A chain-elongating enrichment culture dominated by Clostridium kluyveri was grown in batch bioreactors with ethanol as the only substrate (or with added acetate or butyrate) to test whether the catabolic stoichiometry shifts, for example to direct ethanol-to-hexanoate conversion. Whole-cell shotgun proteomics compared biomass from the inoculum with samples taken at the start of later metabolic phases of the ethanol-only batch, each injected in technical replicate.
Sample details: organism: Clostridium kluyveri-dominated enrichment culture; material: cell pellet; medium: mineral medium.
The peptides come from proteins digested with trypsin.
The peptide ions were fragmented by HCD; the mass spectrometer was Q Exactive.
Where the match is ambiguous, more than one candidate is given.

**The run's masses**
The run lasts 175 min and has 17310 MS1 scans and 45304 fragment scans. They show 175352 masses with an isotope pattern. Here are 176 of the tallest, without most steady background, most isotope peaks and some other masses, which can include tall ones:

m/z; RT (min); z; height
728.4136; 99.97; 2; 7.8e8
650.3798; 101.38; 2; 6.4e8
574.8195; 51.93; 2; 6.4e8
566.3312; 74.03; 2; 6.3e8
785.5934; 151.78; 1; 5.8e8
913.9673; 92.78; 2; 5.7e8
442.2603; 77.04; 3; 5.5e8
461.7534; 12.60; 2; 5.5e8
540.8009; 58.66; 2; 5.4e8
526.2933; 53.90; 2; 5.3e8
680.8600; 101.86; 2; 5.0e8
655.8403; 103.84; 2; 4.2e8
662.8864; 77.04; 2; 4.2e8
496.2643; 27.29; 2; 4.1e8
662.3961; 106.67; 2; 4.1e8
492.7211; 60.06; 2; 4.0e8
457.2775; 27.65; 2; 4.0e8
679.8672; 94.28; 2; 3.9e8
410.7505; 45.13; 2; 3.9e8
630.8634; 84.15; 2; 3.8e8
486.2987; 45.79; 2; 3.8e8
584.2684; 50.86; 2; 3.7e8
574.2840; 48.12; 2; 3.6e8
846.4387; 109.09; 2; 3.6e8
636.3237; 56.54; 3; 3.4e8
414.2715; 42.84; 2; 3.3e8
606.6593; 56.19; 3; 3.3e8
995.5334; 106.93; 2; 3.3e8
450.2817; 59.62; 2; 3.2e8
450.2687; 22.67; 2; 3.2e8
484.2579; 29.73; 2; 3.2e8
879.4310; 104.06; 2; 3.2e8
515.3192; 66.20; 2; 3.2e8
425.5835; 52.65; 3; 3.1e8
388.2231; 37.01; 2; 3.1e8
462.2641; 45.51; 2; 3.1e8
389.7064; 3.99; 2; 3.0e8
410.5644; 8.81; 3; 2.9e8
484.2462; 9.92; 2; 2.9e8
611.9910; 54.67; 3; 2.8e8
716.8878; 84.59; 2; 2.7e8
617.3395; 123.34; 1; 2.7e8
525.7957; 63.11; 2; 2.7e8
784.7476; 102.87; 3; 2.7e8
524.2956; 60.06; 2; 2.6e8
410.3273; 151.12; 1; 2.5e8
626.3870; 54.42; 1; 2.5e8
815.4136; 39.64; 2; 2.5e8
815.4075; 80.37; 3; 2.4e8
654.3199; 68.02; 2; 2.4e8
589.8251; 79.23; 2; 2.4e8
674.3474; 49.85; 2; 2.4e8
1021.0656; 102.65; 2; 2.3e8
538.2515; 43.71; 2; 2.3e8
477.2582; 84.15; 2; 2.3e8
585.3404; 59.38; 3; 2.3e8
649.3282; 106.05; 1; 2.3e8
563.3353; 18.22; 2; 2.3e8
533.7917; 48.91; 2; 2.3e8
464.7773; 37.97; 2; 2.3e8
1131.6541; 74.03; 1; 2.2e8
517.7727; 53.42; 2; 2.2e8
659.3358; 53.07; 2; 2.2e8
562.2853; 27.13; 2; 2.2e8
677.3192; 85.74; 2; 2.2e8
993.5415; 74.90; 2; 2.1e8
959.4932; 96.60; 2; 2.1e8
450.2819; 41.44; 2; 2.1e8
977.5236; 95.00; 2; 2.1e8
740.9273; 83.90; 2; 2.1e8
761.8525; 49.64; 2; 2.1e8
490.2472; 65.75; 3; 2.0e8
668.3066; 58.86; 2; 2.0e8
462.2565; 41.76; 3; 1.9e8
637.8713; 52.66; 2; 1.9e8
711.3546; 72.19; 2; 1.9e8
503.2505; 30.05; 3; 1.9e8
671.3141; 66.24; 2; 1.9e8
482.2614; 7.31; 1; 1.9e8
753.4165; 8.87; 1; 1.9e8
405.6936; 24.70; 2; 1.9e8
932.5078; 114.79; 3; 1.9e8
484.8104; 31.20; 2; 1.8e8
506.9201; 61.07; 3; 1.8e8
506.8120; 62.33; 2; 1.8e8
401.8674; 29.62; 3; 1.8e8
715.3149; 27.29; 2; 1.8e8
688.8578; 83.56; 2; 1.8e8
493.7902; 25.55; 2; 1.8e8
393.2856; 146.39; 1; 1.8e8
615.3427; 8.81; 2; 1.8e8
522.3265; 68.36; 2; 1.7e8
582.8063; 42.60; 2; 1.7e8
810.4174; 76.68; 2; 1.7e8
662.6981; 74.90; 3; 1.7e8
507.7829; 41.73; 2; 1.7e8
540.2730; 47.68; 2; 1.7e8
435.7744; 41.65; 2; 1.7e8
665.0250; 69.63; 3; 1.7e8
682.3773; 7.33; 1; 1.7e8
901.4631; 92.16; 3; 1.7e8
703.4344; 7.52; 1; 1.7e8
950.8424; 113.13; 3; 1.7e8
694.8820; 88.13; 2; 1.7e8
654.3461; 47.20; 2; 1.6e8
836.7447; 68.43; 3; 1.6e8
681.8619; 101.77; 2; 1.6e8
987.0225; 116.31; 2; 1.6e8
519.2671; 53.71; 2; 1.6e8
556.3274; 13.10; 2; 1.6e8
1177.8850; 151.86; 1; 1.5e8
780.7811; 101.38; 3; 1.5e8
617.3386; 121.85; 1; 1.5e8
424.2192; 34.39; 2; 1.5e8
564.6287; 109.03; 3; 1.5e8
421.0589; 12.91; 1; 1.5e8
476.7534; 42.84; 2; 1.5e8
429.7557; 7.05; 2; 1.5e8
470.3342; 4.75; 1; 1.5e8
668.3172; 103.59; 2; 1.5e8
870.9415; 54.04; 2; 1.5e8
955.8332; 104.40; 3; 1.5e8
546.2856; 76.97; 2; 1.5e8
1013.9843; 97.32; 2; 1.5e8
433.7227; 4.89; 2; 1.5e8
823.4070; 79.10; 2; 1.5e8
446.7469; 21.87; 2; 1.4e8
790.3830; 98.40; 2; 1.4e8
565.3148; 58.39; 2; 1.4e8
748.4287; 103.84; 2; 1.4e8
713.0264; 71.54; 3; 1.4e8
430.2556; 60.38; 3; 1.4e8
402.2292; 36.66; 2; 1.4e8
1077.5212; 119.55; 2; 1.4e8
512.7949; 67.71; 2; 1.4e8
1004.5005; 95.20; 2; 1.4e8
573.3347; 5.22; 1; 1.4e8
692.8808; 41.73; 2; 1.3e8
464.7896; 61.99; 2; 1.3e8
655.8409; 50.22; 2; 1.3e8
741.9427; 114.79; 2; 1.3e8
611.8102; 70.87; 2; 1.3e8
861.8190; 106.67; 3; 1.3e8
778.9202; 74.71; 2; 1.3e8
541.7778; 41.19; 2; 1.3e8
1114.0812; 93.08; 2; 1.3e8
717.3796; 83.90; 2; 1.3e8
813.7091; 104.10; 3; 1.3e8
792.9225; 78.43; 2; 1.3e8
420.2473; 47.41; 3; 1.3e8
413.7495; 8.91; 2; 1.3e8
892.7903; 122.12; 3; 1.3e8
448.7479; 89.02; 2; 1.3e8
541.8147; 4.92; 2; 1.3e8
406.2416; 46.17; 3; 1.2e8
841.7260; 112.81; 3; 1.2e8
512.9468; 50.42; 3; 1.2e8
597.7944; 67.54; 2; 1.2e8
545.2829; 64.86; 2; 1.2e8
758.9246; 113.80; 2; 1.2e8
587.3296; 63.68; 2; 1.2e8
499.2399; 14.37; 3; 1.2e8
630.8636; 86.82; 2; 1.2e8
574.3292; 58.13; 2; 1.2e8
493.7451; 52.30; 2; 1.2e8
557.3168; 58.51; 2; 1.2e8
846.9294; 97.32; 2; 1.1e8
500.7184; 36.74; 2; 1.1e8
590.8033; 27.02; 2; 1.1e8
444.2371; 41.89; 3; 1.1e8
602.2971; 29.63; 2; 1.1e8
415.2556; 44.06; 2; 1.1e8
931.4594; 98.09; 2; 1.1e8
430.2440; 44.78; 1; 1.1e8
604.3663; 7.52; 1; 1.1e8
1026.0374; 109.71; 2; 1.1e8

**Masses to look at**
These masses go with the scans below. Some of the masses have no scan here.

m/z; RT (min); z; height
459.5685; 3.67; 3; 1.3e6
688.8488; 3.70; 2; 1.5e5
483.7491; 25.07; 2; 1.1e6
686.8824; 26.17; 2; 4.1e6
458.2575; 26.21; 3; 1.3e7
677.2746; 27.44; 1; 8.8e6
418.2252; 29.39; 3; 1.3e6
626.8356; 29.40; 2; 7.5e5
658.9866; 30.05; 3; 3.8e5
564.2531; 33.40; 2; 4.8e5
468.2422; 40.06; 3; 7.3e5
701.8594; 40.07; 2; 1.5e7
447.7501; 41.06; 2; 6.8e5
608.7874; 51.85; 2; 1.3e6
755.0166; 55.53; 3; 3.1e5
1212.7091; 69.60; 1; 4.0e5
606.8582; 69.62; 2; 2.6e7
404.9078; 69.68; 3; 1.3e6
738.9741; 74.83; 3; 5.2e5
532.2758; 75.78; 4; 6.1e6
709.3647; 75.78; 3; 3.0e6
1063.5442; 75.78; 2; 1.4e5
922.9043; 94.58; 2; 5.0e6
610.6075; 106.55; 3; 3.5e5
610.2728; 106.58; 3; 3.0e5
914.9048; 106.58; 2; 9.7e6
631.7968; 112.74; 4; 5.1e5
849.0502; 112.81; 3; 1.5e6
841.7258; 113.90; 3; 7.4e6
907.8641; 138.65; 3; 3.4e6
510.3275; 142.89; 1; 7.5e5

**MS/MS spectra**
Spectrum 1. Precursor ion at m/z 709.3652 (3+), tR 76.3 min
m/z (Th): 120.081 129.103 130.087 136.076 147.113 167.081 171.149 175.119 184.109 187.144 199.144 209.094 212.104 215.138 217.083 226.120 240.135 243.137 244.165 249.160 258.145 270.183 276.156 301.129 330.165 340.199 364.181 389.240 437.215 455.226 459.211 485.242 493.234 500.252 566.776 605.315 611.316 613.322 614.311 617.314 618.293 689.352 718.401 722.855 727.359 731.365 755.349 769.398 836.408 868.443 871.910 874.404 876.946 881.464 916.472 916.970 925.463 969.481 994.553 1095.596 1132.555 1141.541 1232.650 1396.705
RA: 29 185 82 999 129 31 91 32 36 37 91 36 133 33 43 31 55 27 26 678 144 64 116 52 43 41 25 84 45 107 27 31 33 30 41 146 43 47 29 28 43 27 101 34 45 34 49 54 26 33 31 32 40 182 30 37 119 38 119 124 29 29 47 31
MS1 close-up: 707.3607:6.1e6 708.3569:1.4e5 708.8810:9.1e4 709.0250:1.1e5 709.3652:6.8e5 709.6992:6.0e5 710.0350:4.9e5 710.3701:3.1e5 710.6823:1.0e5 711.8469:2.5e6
Potential peptides:
- LYPNKDYHTLYISEIEK (confidence 99%)
Marked peaks: 129.103: y1-H2O | 130.087: y1-NH3 | 136.076: imm(Y) | 147.113: y1 | 184.109: PN-CO internal | 187.144: TL-CO internal | 212.104: PN internal | 215.138: TL internal | 217.083: SE internal | 243.137: EI internal | 249.160: a2 | 258.145: y2-H2O | 276.156: y2 | 301.129: YH internal | 330.165: ISE internal | 340.199: PNK internal | 389.240: y3 | 455.226: PNKD internal | 459.211: SEIE internal | 566.776: b9²⁺ | 605.315: y5 | 614.311: b10-H2O²⁺ | 617.314: y15³⁺ | 618.293: PNKDY internal | 689.352: y11-H2O²⁺ | 718.401: y6 | 755.349: PNKDYH internal | 876.946: y14²⁺ | 881.464: y7 | 916.472: y15-H2O²⁺ | 916.970: b15-H2O²⁺ | 925.463: y15²⁺ | 994.553: y8 | 1095.596: y9 | 1132.555: b9 | 1232.650: y10

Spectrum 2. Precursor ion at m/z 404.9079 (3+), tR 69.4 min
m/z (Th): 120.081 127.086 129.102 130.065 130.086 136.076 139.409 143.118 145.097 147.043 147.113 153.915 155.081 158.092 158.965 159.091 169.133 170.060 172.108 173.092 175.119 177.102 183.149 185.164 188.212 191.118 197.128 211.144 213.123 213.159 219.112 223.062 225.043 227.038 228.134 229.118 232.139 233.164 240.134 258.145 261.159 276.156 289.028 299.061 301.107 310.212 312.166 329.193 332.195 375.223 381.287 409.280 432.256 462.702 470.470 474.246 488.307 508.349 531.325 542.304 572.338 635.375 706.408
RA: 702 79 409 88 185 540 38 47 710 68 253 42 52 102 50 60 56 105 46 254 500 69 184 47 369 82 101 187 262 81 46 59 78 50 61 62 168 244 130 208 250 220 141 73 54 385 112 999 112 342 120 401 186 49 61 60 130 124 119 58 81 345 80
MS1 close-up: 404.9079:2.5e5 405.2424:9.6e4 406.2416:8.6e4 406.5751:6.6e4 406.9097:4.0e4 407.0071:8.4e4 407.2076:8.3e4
Potential peptides:
- VPIVVYNVPGR (confidence 99%)
Marked peaks: 136.076: imm(Y) | 158.092: y1-NH3 | 169.133: a2 | 175.119: y1 | 197.128: b2 | 232.139: y2 | 310.212: b3 | 312.166: y3-NH3 | 329.193: y3 | 381.287: a4 | 409.280: b4 | 508.349: b5 | 542.304: y5

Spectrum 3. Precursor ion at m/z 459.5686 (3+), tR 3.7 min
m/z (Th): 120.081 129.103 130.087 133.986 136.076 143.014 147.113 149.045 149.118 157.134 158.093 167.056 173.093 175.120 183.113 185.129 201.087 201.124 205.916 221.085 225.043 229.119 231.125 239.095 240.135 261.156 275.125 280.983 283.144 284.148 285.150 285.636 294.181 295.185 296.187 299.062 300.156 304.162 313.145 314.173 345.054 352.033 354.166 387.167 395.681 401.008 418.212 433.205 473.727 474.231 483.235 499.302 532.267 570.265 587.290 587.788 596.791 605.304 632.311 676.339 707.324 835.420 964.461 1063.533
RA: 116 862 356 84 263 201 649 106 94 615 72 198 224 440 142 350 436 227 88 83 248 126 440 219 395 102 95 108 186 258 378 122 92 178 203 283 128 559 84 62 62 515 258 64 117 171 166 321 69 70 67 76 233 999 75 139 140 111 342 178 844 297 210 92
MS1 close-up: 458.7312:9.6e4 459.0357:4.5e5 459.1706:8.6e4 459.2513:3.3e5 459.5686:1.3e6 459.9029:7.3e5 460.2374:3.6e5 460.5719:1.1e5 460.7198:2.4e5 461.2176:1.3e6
Potential peptides:
- IAEVEKHHEER (confidence 99%)
Marked peaks: 157.134: a2 | 158.093: y1-NH3 | 173.093: AE-CO internal | 175.120: y1 | 185.129: b2 | 201.087: AE internal | 201.124: EV-CO internal | 229.119: EV internal | 275.125: HH internal | 285.636: y4²⁺ | 300.156: AEV internal | 304.162: y2 | 314.173: b3 | 354.166: y5²⁺ | 418.212: y6²⁺ | 433.205: y3 | 473.727: y7-H2O²⁺ | 474.231: y7-H2O²⁺ 13C | 532.267: y8²⁺ | 570.265: y4 | 587.788: y9-H2O²⁺ | 596.791: y9²⁺ | 632.311: y10²⁺ | 707.324: y5 | 835.420: y6 | 964.461: y7 | 1063.533: y8

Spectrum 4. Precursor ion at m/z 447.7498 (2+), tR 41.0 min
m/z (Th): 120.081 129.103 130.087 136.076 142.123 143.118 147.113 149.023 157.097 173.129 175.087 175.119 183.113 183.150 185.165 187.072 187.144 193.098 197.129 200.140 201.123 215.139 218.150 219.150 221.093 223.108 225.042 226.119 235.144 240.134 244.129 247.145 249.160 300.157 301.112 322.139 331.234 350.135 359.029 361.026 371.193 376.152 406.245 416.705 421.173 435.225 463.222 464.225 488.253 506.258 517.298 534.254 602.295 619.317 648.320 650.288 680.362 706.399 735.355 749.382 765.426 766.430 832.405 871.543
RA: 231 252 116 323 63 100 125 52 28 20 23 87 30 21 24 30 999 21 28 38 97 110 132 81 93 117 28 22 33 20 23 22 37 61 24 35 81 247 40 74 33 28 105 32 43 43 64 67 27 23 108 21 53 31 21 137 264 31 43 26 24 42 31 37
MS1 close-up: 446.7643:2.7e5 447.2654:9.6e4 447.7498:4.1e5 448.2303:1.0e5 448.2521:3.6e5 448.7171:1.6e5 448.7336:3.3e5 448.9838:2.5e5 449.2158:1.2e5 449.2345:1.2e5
Potential peptides:
- TLYGEIAK (confidence 99%)
Marked peaks: 129.103: y1-H2O | 130.087: y1-NH3 | 136.076: imm(Y) | 147.113: y1 | 187.072: GE internal | 187.144: a2 | 193.098: YG-CO internal | 197.129: b2-H2O | 200.140: y2-H2O | 201.123: y2-NH3 | 215.139: b2 | 218.150: y2 | 221.093: YG internal | 300.157: GEI internal | 331.234: y3 | 350.135: YGE internal | 371.193: GEIA internal | 435.225: b4 | 463.222: LYGE internal | 517.298: y5 | 680.362: y6

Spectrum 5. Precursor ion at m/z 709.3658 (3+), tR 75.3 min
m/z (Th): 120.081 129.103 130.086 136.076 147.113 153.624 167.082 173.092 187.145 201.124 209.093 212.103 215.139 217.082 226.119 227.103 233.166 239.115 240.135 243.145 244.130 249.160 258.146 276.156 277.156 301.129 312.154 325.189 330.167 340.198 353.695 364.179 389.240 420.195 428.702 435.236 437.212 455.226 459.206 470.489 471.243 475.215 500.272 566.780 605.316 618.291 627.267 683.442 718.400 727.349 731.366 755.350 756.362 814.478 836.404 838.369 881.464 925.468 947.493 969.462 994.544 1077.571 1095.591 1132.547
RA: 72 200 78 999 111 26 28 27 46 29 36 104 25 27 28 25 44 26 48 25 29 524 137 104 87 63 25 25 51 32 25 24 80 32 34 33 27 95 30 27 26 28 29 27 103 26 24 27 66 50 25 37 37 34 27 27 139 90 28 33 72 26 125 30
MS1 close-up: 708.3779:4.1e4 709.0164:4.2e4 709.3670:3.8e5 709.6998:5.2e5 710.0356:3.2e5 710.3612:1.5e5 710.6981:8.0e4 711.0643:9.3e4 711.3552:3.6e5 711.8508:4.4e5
Same precursor as scan 1. Recurring here: scan 1's y2, y3, y5, y6, y7, y8, y9 and y15²⁺.
Potential peptides:
- LYPNKDYHTLYISEIEK (confidence 99%)
Marked peaks: 129.103: y1-H2O | 130.086: y1-NH3 | 136.076: imm(Y) | 147.113: y1 | 187.145: TL-CO internal | 201.124: IS internal | 212.103: PN internal | 215.139: TL internal | 217.082: SE internal | 239.115: HT internal | 243.145: NK internal | 244.130: KD internal | 249.160: a2 | 258.146: y2-H2O | 276.156: y2 | 277.156: b2 | 301.129: YH internal | 312.154: ISE-H2O internal | 330.167: ISE internal | 340.198: PNK internal | 389.240: y3 | 455.226: PNKD internal | 500.272: y4-H2O | 566.780: b9²⁺ | 605.316: y5 | 618.291: PNKDY internal | 718.400: y6 | 755.350: PNKDYH internal | 881.464: y7 | 925.468: y15²⁺ | 994.544: y8 | 1095.591: y9 | 1132.547: b9

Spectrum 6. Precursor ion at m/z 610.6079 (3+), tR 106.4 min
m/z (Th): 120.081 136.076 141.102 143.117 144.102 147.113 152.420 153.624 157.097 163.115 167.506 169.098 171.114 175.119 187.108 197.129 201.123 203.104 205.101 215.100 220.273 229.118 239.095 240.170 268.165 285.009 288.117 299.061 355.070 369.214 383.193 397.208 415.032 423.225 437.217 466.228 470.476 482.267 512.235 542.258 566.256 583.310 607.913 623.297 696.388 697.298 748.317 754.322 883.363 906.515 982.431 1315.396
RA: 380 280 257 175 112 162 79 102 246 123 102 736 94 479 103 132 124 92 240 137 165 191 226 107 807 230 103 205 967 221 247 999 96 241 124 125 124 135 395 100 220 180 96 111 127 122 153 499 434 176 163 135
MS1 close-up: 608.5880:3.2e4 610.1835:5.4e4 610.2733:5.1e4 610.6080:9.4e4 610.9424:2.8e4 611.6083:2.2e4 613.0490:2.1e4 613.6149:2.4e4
Potential peptides:
- TMGTELDVVEGMEFDR at M+1 (confidence 99%)
Marked peaks: 120.081: imm(F) | 175.119: y1 | 205.101: a2 | 288.117: GTE internal | 437.217: y3 | 566.256: y4 | 697.298: y5 | 748.317: b7 | 754.322: y6 | 883.363: y7 | 982.431: y8

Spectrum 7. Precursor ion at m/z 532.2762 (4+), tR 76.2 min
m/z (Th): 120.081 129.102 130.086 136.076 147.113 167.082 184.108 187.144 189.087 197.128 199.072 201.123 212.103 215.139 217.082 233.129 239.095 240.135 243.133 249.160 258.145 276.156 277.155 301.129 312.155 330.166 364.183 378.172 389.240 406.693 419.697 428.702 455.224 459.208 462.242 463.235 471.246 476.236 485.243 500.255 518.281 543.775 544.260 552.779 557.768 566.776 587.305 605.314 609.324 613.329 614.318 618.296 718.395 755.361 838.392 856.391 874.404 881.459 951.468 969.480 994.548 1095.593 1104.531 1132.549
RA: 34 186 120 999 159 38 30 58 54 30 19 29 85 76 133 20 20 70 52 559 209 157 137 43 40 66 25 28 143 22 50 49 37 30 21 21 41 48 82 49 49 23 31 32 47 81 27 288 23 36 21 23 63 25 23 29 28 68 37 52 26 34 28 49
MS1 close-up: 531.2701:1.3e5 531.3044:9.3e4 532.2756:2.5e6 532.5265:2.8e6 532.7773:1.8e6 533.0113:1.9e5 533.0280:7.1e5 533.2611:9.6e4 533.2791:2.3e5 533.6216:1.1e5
The same neutral mass as scan 5, in a different charge state. Shared peaks include scan 5's y1, y2, y3, y5, y6, y7, y8 and y9.
Potential peptides:
- LYPNKDYHTLYISEIEK (confidence 99%)
Marked peaks: 129.102: y1-H2O | 130.086: y1-NH3 | 136.076: imm(Y) | 147.113: y1 | 184.108: PN-CO internal | 187.144: TL-CO internal | 189.087: SE-CO internal | 197.128: TL-H2O internal | 199.072: SE-H2O internal | 201.123: IS internal | 212.103: PN internal | 215.139: TL internal | 217.082: SE internal | 243.133: EI internal | 249.160: a2 | 258.145: y2-H2O | 276.156: y2 | 277.155: b2 | 301.129: YH internal | 312.155: ISE-H2O internal | 330.166: ISE internal | 389.240: y3 | 455.224: PNKD internal | 459.208: SEIE internal | 518.281: y4 | 557.768: b9-H2O²⁺ | 566.776: b9²⁺ | 587.305: y5-H2O | 605.314: y5 | 718.395: y6 | 881.459: y7 | 994.548: y8 | 1095.593: y9 | 1132.549: b9

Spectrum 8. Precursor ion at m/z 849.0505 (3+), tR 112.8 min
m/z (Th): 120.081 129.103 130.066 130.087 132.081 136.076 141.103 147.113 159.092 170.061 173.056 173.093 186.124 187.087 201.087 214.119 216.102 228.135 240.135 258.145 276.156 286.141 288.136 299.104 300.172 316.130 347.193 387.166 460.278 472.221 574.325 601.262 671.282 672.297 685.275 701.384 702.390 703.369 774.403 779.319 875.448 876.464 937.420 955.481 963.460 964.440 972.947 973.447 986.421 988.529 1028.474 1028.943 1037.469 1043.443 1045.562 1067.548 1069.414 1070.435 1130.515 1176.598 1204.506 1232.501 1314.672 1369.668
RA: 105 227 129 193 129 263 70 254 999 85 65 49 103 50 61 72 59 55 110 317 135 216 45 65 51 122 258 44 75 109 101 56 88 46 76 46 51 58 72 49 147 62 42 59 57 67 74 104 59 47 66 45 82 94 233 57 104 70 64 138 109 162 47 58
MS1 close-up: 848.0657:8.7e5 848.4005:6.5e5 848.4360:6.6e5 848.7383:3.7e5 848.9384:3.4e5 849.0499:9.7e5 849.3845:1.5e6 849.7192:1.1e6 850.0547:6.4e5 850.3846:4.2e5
Potential peptides: no confident match

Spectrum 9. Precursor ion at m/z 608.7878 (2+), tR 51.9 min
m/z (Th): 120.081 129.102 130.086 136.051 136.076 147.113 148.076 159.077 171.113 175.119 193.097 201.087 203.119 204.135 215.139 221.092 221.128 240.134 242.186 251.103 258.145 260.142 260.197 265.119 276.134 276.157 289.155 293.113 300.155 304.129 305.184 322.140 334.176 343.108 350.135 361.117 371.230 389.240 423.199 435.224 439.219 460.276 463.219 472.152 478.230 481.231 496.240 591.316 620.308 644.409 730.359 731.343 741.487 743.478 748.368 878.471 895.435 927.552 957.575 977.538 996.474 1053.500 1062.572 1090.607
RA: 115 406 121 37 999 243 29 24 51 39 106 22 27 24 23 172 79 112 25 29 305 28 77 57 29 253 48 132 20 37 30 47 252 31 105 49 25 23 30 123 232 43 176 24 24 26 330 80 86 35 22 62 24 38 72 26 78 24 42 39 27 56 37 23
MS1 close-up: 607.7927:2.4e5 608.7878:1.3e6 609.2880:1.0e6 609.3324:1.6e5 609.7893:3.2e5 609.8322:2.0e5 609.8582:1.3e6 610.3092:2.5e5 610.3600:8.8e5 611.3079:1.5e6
Potential peptides:
- YGTFQC(+57.02)AELK (confidence 99%)
Marked peaks: 120.081: imm(F) | 129.102: y1-H2O | 130.086: y1-NH3 | 136.076: imm(Y) | 147.113: y1 | 159.077: GT internal | 193.097: a2 | 201.087: AE internal | 221.092: b2 | 242.186: y2-H2O | 260.197: y2 | 276.134: FQ internal | 304.129: b3-H2O | 322.140: b3 | 343.108: C(+57.02)AE-H2O internal | 361.117: C(+57.02)AE internal | 371.230: y3-H2O | 389.240: y3 | 439.219: y7-H2O²⁺ | 460.276: y4 | 620.308: y5 | 730.359: y6-H2O | 731.343: y6-NH3 | 748.368: y6 | 895.435: y7 | 996.474: y8 | 1053.500: y9

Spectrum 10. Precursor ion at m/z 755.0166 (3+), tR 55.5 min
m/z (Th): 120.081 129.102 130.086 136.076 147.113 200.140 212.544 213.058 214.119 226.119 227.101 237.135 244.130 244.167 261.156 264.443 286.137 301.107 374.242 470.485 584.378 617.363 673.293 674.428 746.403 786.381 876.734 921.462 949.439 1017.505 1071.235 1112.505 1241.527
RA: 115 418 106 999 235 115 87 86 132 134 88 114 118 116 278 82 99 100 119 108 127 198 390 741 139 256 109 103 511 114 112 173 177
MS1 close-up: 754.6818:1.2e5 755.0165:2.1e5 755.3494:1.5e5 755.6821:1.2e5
Potential peptides:
- TREGNDLYYEM(+15.99)QESGVINK at M+1 (confidence 99%)
Marked peaks: 129.102: y1-H2O | 130.086: y1-NH3 | 136.076: imm(Y) | 147.113: y1 | 244.130: y2-NH3 | 261.156: y2 | 374.242: y3 | 617.363: y6 | 673.293: b6 | 746.403: y7 | 786.381: b7 | 949.439: b8 | 1112.505: b9 | 1241.527: b10

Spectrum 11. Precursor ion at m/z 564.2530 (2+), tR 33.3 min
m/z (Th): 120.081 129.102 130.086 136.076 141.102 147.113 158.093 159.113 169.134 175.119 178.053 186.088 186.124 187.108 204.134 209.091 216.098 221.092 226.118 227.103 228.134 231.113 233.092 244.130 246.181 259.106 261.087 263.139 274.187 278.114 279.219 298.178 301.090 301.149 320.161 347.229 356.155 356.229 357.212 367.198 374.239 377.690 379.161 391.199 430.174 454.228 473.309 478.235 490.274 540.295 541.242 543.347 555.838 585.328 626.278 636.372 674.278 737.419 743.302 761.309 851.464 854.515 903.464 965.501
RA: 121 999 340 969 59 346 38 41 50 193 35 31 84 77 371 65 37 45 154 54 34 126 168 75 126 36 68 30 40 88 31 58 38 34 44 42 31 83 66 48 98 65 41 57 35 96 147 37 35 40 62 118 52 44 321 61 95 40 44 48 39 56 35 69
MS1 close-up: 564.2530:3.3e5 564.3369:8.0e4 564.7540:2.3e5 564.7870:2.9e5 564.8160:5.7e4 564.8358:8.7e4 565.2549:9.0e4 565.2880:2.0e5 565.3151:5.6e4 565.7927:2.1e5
Potential peptides:
- (-17.03)-QFDKGDSYGK (confidence 99%)
Marked peaks: 120.081: imm(F) | 129.102: y1-H2O | 130.086: y1-NH3 | 136.076: imm(Y) | 147.113: y1 | 186.124: y2-H2O | 187.108: y2-NH3 | 204.134: y2 | 221.092: YG internal | 231.113: a2 | 244.130: DK internal | 259.106: b2 | 301.149: DKG internal | 367.198: y3 | 377.690: y7²⁺ | 391.199: FDK internal | 454.228: y4 | 541.242: b5-H2O | 626.278: y6 | 674.278: b6 | 743.302: b7-H2O | 761.309: b7

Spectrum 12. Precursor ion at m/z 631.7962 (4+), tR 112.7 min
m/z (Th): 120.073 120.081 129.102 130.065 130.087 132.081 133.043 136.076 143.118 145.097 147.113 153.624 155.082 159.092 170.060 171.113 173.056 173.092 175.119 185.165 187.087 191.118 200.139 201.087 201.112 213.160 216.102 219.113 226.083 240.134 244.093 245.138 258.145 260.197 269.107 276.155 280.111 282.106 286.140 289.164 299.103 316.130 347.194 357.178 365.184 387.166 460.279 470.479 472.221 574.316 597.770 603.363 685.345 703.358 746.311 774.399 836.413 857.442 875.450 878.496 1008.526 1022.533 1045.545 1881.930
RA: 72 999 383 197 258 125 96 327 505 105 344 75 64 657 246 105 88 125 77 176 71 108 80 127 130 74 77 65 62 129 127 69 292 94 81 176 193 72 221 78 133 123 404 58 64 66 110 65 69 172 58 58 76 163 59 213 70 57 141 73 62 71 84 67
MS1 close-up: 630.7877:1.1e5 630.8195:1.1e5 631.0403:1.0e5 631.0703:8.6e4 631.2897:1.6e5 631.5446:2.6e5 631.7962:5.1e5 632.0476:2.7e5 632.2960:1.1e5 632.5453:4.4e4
Potential peptides:
- DGLWEAFNNYHMGITAENIAEK at M+1 (confidence 95%)
Marked peaks: 120.081: imm(F) | 129.102: y1-H2O | 130.087: y1-NH3 | 136.076: imm(Y) | 143.118: GL-CO internal | 145.097: TA-CO internal | 147.113: y1 | 155.082: TA-H2O internal | 159.092: imm(W) | 171.113: GL internal | 173.056: b2 | 173.092: TA internal | 191.118: AF-CO internal | 201.087: EA internal | 219.113: AF internal | 226.083: EN-H2O internal | 244.093: EN internal | 258.145: a3 | 269.107: HM internal | 276.155: y2 | 286.140: b3 | 316.130: WE internal | 347.194: y3 | 357.178: ENI internal | 387.166: WEA internal | 460.279: y4 | 472.221: b4 | 574.316: y5 | 685.345: y6-H2O | 703.358: y6 | 774.399: y7 | 857.442: y8-H2O | 875.450: y8 | 1045.545: y10

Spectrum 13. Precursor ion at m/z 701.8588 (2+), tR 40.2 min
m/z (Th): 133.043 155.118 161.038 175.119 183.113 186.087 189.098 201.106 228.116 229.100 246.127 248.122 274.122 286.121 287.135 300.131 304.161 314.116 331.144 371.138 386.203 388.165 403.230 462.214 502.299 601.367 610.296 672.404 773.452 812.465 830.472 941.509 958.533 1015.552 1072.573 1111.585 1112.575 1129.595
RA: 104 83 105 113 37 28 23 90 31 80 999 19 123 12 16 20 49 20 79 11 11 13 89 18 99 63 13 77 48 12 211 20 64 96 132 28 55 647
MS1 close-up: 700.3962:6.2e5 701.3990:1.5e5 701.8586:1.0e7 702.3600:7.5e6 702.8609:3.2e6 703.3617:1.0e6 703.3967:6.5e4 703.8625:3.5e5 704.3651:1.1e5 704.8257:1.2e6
Potential peptides:
- C(+57.02)IGGGQGTAVVVER (confidence 99%)
Marked peaks: 133.043: a1 | 175.119: y1 | 186.087: GQ internal | 246.127: a2 | 274.122: b2 | 287.135: y2-NH3 | 300.131: GGGQ internal | 304.161: y2 | 331.144: b3 | 386.203: y3-NH3 | 388.165: b4 | 403.230: y3 | 502.299: y4 | 601.367: y5 | 672.404: y6 | 773.452: y7 | 812.465: y8-H2O | 830.472: y8 | 941.509: y9-NH3 | 958.533: y9 | 1015.552: y10 | 1072.573: y11 | 1111.585: y12-H2O | 1112.575: y12-NH3 | 1129.595: y12

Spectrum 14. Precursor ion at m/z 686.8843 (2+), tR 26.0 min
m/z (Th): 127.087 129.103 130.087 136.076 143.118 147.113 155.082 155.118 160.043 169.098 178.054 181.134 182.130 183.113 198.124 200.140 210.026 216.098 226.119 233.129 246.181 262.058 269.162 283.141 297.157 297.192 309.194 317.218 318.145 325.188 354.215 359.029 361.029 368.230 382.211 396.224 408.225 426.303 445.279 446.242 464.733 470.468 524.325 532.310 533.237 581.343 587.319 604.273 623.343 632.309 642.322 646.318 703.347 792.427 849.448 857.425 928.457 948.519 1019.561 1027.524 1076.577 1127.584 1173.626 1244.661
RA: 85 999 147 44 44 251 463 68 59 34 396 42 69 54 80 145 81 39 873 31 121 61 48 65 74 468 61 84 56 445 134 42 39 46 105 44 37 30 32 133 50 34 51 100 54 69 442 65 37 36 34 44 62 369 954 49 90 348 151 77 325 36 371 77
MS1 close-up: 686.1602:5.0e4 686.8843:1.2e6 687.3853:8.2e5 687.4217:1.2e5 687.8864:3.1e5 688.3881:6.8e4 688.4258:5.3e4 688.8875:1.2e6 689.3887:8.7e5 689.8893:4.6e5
Potential peptides:
- KAPGAVGPYSQAVK (confidence 99%)
Marked peaks: 127.087: PG-CO internal | 129.103: y1-H2O | 130.087: y1-NH3 | 136.076: imm(Y) | 147.113: y1 | 155.082: PG internal | 169.098: AP internal | 182.130: b2-H2O | 183.113: b2-NH3 | 200.140: b2 | 216.098: SQ internal | 226.119: APG internal | 246.181: y2 | 297.157: APGA internal | 297.192: b3 | 317.218: y3 | 318.145: GPY internal | 325.188: PGAV internal | 354.215: b4 | 382.211: PGAVG internal | 408.225: b5-NH3 | 445.279: y4 | 524.325: b6 | 532.310: y5 | 581.343: b7 | 587.319: y12²⁺ | 646.318: PYSQAV internal | 792.427: y7 | 849.448: y8 | 948.519: y9 | 1019.561: y10 | 1076.577: y11 | 1127.584: b12 | 1173.626: y12 | 1244.661: y13

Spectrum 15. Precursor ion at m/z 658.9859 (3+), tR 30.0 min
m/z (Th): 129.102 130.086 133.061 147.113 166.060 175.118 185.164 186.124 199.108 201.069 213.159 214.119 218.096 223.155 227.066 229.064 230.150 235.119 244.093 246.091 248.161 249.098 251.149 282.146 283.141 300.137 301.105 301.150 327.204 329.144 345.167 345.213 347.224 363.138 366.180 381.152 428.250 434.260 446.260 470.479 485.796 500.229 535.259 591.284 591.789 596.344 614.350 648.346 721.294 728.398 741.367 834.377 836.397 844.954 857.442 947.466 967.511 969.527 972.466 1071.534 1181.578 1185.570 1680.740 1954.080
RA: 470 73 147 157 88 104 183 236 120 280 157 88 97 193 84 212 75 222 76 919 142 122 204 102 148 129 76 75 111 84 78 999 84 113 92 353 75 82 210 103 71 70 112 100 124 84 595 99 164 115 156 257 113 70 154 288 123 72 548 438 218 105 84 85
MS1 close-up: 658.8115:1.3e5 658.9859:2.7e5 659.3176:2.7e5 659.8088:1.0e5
Potential peptides:
- DQHIN(+0.98)GKPHIIEEQC(+57.02)R (confidence 90%)
Marked peaks: 175.118: y1 | 227.066: b2-NH3 | 244.093: b2 | 363.138: b3-H2O | 381.152: b3 | 591.284: y9²⁺ | 591.789: y9²⁺ 13C | 721.294: y5 | 741.367: y12²⁺ | 834.377: y6 | 857.442: y14-H2O²⁺ | 947.466: y7 | 1181.578: y9

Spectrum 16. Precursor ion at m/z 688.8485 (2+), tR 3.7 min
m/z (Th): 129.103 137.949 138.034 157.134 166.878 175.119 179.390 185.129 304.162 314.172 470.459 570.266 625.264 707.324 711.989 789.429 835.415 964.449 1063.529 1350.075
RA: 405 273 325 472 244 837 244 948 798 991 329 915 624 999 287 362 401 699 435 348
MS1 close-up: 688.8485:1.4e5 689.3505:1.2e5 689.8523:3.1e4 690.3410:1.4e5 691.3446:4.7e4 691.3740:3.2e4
Same neutral mass as scan 3, at another charge and at about the same time. Recurring here: scan 3's b2, b3, y1, y2, y4, y5, y6 and y8.
Potential peptides:
- IAEVEKHHEER (confidence 99%)
Marked peaks: 157.134: a2 | 175.119: y1 | 185.129: b2 | 304.162: y2 | 314.172: b3 | 570.266: y4 | 707.324: y5 | 789.429: b7-H2O | 835.415: y6 | 1063.529: y8

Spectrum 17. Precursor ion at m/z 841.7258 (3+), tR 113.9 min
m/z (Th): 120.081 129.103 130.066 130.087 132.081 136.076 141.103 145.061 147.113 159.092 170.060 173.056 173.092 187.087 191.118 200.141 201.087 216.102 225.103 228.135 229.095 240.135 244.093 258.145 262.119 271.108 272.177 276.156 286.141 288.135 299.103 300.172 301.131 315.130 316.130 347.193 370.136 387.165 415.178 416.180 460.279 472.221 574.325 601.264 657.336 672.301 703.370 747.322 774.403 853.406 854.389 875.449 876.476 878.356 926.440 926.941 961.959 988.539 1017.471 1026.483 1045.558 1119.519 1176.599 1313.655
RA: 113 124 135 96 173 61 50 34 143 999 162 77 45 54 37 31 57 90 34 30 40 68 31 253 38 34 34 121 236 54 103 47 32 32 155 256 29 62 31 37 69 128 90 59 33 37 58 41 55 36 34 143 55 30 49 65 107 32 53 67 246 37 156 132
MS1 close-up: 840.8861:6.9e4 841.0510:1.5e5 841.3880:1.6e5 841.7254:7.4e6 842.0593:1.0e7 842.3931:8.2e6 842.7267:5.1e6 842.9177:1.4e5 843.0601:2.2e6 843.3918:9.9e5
Potential peptides:
- DGLWEAFNNYHMGITAENIAEK (confidence 99%)
Marked peaks: 120.081: imm(F) | 129.103: y1-H2O | 130.087: y1-NH3 | 136.076: imm(Y) | 145.061: a2 | 147.113: y1 | 159.092: imm(W) | 173.056: b2 | 173.092: TA internal | 200.141: NI-CO internal | 201.087: EA internal | 228.135: NI internal | 229.095: NN internal | 244.093: EN internal | 258.145: a3 | 262.119: FN internal | 272.177: LW-CO internal | 276.156: y2 | 286.141: b3 | 288.135: WE-CO internal | 300.172: LW internal | 301.131: YH internal | 315.130: AEN internal | 316.130: WE internal | 347.193: y3 | 387.165: WEA internal | 416.180: TAEN internal | 460.279: y4 | 472.221: b4 | 574.325: y5 | 601.264: b5 | 657.336: y12²⁺ | 672.301: b6 | 703.370: y6 | 774.403: y7 | 875.449: y8 | 926.440: y16²⁺ | 926.941: y16²⁺ 13C | 961.959: y17²⁺ | 988.539: y9 | 1017.471: y18-H2O²⁺ | 1026.483: y18²⁺ | 1045.558: y10 | 1119.519: y19²⁺ | 1176.599: y11 | 1313.655: y12

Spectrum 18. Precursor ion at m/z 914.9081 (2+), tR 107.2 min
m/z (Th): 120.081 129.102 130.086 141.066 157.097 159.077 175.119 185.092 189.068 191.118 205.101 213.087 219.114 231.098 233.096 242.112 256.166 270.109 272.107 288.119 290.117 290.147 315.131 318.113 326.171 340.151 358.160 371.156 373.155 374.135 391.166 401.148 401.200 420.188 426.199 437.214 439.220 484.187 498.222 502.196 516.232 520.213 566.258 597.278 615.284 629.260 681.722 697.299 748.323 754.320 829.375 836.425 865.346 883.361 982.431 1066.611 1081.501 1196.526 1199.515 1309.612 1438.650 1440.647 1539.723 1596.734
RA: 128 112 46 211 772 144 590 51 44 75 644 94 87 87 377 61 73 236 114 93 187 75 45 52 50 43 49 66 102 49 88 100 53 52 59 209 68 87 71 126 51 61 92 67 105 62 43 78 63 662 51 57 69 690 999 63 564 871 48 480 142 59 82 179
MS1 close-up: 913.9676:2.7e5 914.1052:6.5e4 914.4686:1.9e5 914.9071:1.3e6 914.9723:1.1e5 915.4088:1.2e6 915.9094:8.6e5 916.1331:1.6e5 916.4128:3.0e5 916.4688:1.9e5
Potential peptides:
- TMGTELDVVEGMEFDR (confidence 99%)
Marked peaks: 120.081: imm(F) | 141.066: GT-H2O internal | 159.077: GT internal | 175.119: y1 | 189.068: MG internal | 205.101: a2 | 213.087: TE-H2O internal | 231.098: TE internal | 233.096: b2 | 270.109: GTE-H2O internal | 272.107: b3-H2O | 288.119: GTE internal | 290.117: b3 | 290.147: y2 | 318.113: EGM internal | 340.151: ELD-H2O internal | 358.160: ELD internal | 373.155: b4-H2O | 391.166: b4 | 420.188: y3-NH3 | 437.214: y3 | 502.196: b5-H2O | 520.213: b5 | 566.258: y4 | 615.284: b6-H2O | 697.299: y5 | 748.323: b7 | 754.320: y6 | 829.375: b8-H2O | 865.346: y7-H2O | 883.361: y7 | 982.431: y8 | 1081.501: y9 | 1196.526: y10 | 1309.612: y11 | 1438.650: y12 | 1596.734: y14

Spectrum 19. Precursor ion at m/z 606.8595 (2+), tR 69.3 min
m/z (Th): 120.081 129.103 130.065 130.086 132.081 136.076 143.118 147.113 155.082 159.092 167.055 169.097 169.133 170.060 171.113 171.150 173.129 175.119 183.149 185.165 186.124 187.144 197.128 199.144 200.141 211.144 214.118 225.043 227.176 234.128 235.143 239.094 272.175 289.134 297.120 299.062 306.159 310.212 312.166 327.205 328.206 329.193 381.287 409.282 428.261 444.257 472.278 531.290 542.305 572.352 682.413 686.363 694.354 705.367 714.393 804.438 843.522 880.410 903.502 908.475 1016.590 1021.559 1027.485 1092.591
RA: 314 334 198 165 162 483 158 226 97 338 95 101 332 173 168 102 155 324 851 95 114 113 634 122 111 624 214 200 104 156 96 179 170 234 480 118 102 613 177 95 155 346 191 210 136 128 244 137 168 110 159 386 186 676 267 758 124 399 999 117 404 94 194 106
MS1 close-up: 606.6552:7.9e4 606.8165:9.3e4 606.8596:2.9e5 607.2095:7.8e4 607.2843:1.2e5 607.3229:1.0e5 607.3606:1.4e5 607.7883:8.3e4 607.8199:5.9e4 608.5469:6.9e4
The same neutral mass as scan 2, at another charge and at about the same time. The peaks in common include scan 2's b2, b3, b4, y1, y3 and y5.
Potential peptides:
- VPIVVYNVPGR (confidence 99%)
Marked peaks: 136.076: imm(Y) | 169.133: a2 | 175.119: y1 | 197.128: b2 | 310.212: b3 | 312.166: y3-NH3 | 329.193: y3 | 381.287: a4 | 409.282: b4 | 428.261: y4 | 542.305: y5 | 705.367: y6 | 804.438: y7 | 903.502: y8 | 1016.590: y9

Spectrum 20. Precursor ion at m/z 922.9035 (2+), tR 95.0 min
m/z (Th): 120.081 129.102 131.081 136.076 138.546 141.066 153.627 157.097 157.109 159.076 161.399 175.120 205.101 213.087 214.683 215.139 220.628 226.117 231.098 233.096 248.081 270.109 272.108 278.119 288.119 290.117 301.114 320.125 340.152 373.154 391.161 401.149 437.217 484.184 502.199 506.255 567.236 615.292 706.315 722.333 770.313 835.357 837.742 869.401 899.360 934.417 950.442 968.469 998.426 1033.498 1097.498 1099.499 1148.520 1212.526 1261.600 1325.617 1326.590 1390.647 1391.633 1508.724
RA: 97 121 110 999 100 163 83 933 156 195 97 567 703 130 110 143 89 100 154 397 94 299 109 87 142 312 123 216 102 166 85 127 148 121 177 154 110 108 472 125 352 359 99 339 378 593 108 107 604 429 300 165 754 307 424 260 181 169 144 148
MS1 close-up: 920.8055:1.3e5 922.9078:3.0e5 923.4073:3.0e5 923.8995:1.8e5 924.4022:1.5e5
Compared with scan 18, the neutral mass is about 15.99 Da heavier. Recurring here: scan 18's b2, b3, b4, y1 and y3. Shifted by that mass: that scan's y6 to 770.313, y7 to 899.360, y8 to 998.426, y9 to 1097.498, y10 to 1212.526.
Potential peptides:
- TMGTELDVVEGM(+15.99)EFDR (confidence 99%)
Marked peaks: 120.081: imm(F) | 157.109: y1-H2O | 175.120: y1 | 205.101: a2 | 233.096: b2 | 270.109: GTE-H2O internal | 272.108: b3-H2O | 288.119: GTE internal | 290.117: b3 | 373.154: b4-H2O | 391.161: b4 | 437.217: y3 | 502.199: b5-H2O | 615.292: b6-H2O | 706.315: y6-CH4SO | 770.313: y6 | 835.357: y7-CH4SO | 899.360: y7 | 998.426: y8 | 1033.498: y9-CH4SO | 1097.498: y9 | 1148.520: y10-CH4SO | 1212.526: y10 | 1325.617: y11 | 1390.647: y12-CH4SO

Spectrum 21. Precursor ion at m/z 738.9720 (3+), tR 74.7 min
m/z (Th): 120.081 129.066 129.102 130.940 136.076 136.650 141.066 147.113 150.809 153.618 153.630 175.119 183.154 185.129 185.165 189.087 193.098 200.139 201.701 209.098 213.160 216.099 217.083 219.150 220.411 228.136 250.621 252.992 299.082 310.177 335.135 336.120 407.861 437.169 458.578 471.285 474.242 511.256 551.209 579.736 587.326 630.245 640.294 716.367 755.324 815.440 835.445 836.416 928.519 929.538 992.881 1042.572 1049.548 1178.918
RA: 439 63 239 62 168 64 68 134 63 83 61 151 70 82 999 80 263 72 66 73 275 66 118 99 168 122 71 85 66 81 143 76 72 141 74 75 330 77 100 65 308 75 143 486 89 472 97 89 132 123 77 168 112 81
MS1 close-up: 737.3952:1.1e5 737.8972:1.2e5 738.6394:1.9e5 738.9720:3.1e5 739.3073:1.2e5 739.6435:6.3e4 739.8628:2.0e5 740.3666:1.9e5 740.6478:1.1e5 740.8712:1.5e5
Potential peptides: none found

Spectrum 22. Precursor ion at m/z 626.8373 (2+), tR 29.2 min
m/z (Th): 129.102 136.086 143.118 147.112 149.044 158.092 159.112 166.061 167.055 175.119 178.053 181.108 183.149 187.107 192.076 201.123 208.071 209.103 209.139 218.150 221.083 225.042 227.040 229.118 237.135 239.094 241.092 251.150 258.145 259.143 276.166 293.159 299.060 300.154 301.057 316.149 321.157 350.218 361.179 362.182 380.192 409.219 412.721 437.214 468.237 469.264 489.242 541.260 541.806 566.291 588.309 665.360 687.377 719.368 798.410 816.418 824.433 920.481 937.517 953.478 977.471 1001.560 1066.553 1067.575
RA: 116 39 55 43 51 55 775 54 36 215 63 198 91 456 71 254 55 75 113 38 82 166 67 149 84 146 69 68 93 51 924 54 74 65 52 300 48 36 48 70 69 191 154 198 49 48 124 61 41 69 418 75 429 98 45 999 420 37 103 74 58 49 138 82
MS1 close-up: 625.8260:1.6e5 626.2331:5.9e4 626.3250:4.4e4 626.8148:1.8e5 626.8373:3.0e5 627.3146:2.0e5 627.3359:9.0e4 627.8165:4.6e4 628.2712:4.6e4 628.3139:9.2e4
Potential peptides:
- SVEIHVVQGER (confidence 99%)
Marked peaks: 158.092: y1-NH3 | 159.112: a2 | 175.119: y1 | 187.107: b2 | 201.123: VE-CO internal | 209.139: HV-CO internal | 229.118: VE internal | 237.135: HV internal | 251.150: IH internal | 316.149: b3 | 350.218: IHV internal | 361.179: y3 | 362.182: EIH-H2O internal | 380.192: EIH internal | 412.721: y7²⁺ | 469.264: y8²⁺ | 489.242: y4 | 566.291: b5 | 588.309: y5 | 665.360: b6 | 687.377: y6 | 824.433: y7 | 937.517: y8 | 1066.553: y9

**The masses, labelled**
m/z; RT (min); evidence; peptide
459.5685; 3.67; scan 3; IAEVEKHHEER
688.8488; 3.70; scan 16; IAEVEKHHEER
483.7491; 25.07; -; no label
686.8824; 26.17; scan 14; KAPGAVGPYSQAVK
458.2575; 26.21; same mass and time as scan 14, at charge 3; KAPGAVGPYSQAVK
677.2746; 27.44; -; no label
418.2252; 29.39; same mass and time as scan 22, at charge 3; SVEIHVVQGER
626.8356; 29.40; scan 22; SVEIHVVQGER
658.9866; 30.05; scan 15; DQHIN(+0.98)GKPHIIEEQC(+57.02)R
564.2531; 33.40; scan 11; (-17.03)-QFDKGDSYGK
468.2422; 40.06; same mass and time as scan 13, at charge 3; C(+57.02)IGGGQGTAVVVER
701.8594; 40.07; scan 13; C(+57.02)IGGGQGTAVVVER
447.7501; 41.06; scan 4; TLYGEIAK
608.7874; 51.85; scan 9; YGTFQC(+57.02)AELK
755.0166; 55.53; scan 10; TREGNDLYYEM(+15.99)QESGVINK at M+1
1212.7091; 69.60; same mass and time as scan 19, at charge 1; VPIVVYNVPGR
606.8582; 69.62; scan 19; VPIVVYNVPGR
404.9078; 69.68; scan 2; VPIVVYNVPGR
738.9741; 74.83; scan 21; no label
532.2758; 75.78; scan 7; LYPNKDYHTLYISEIEK
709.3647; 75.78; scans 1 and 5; LYPNKDYHTLYISEIEK
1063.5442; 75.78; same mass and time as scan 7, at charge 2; LYPNKDYHTLYISEIEK
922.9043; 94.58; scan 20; TMGTELDVVEGM(+15.99)EFDR
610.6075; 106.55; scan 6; TMGTELDVVEGMEFDR at M+1
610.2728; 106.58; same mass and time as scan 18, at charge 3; TMGTELDVVEGMEFDR
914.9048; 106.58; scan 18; TMGTELDVVEGMEFDR
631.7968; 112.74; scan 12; DGLWEAFNNYHMGITAENIAEK at M+1
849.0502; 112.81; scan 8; no label
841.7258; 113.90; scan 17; DGLWEAFNNYHMGITAENIAEK
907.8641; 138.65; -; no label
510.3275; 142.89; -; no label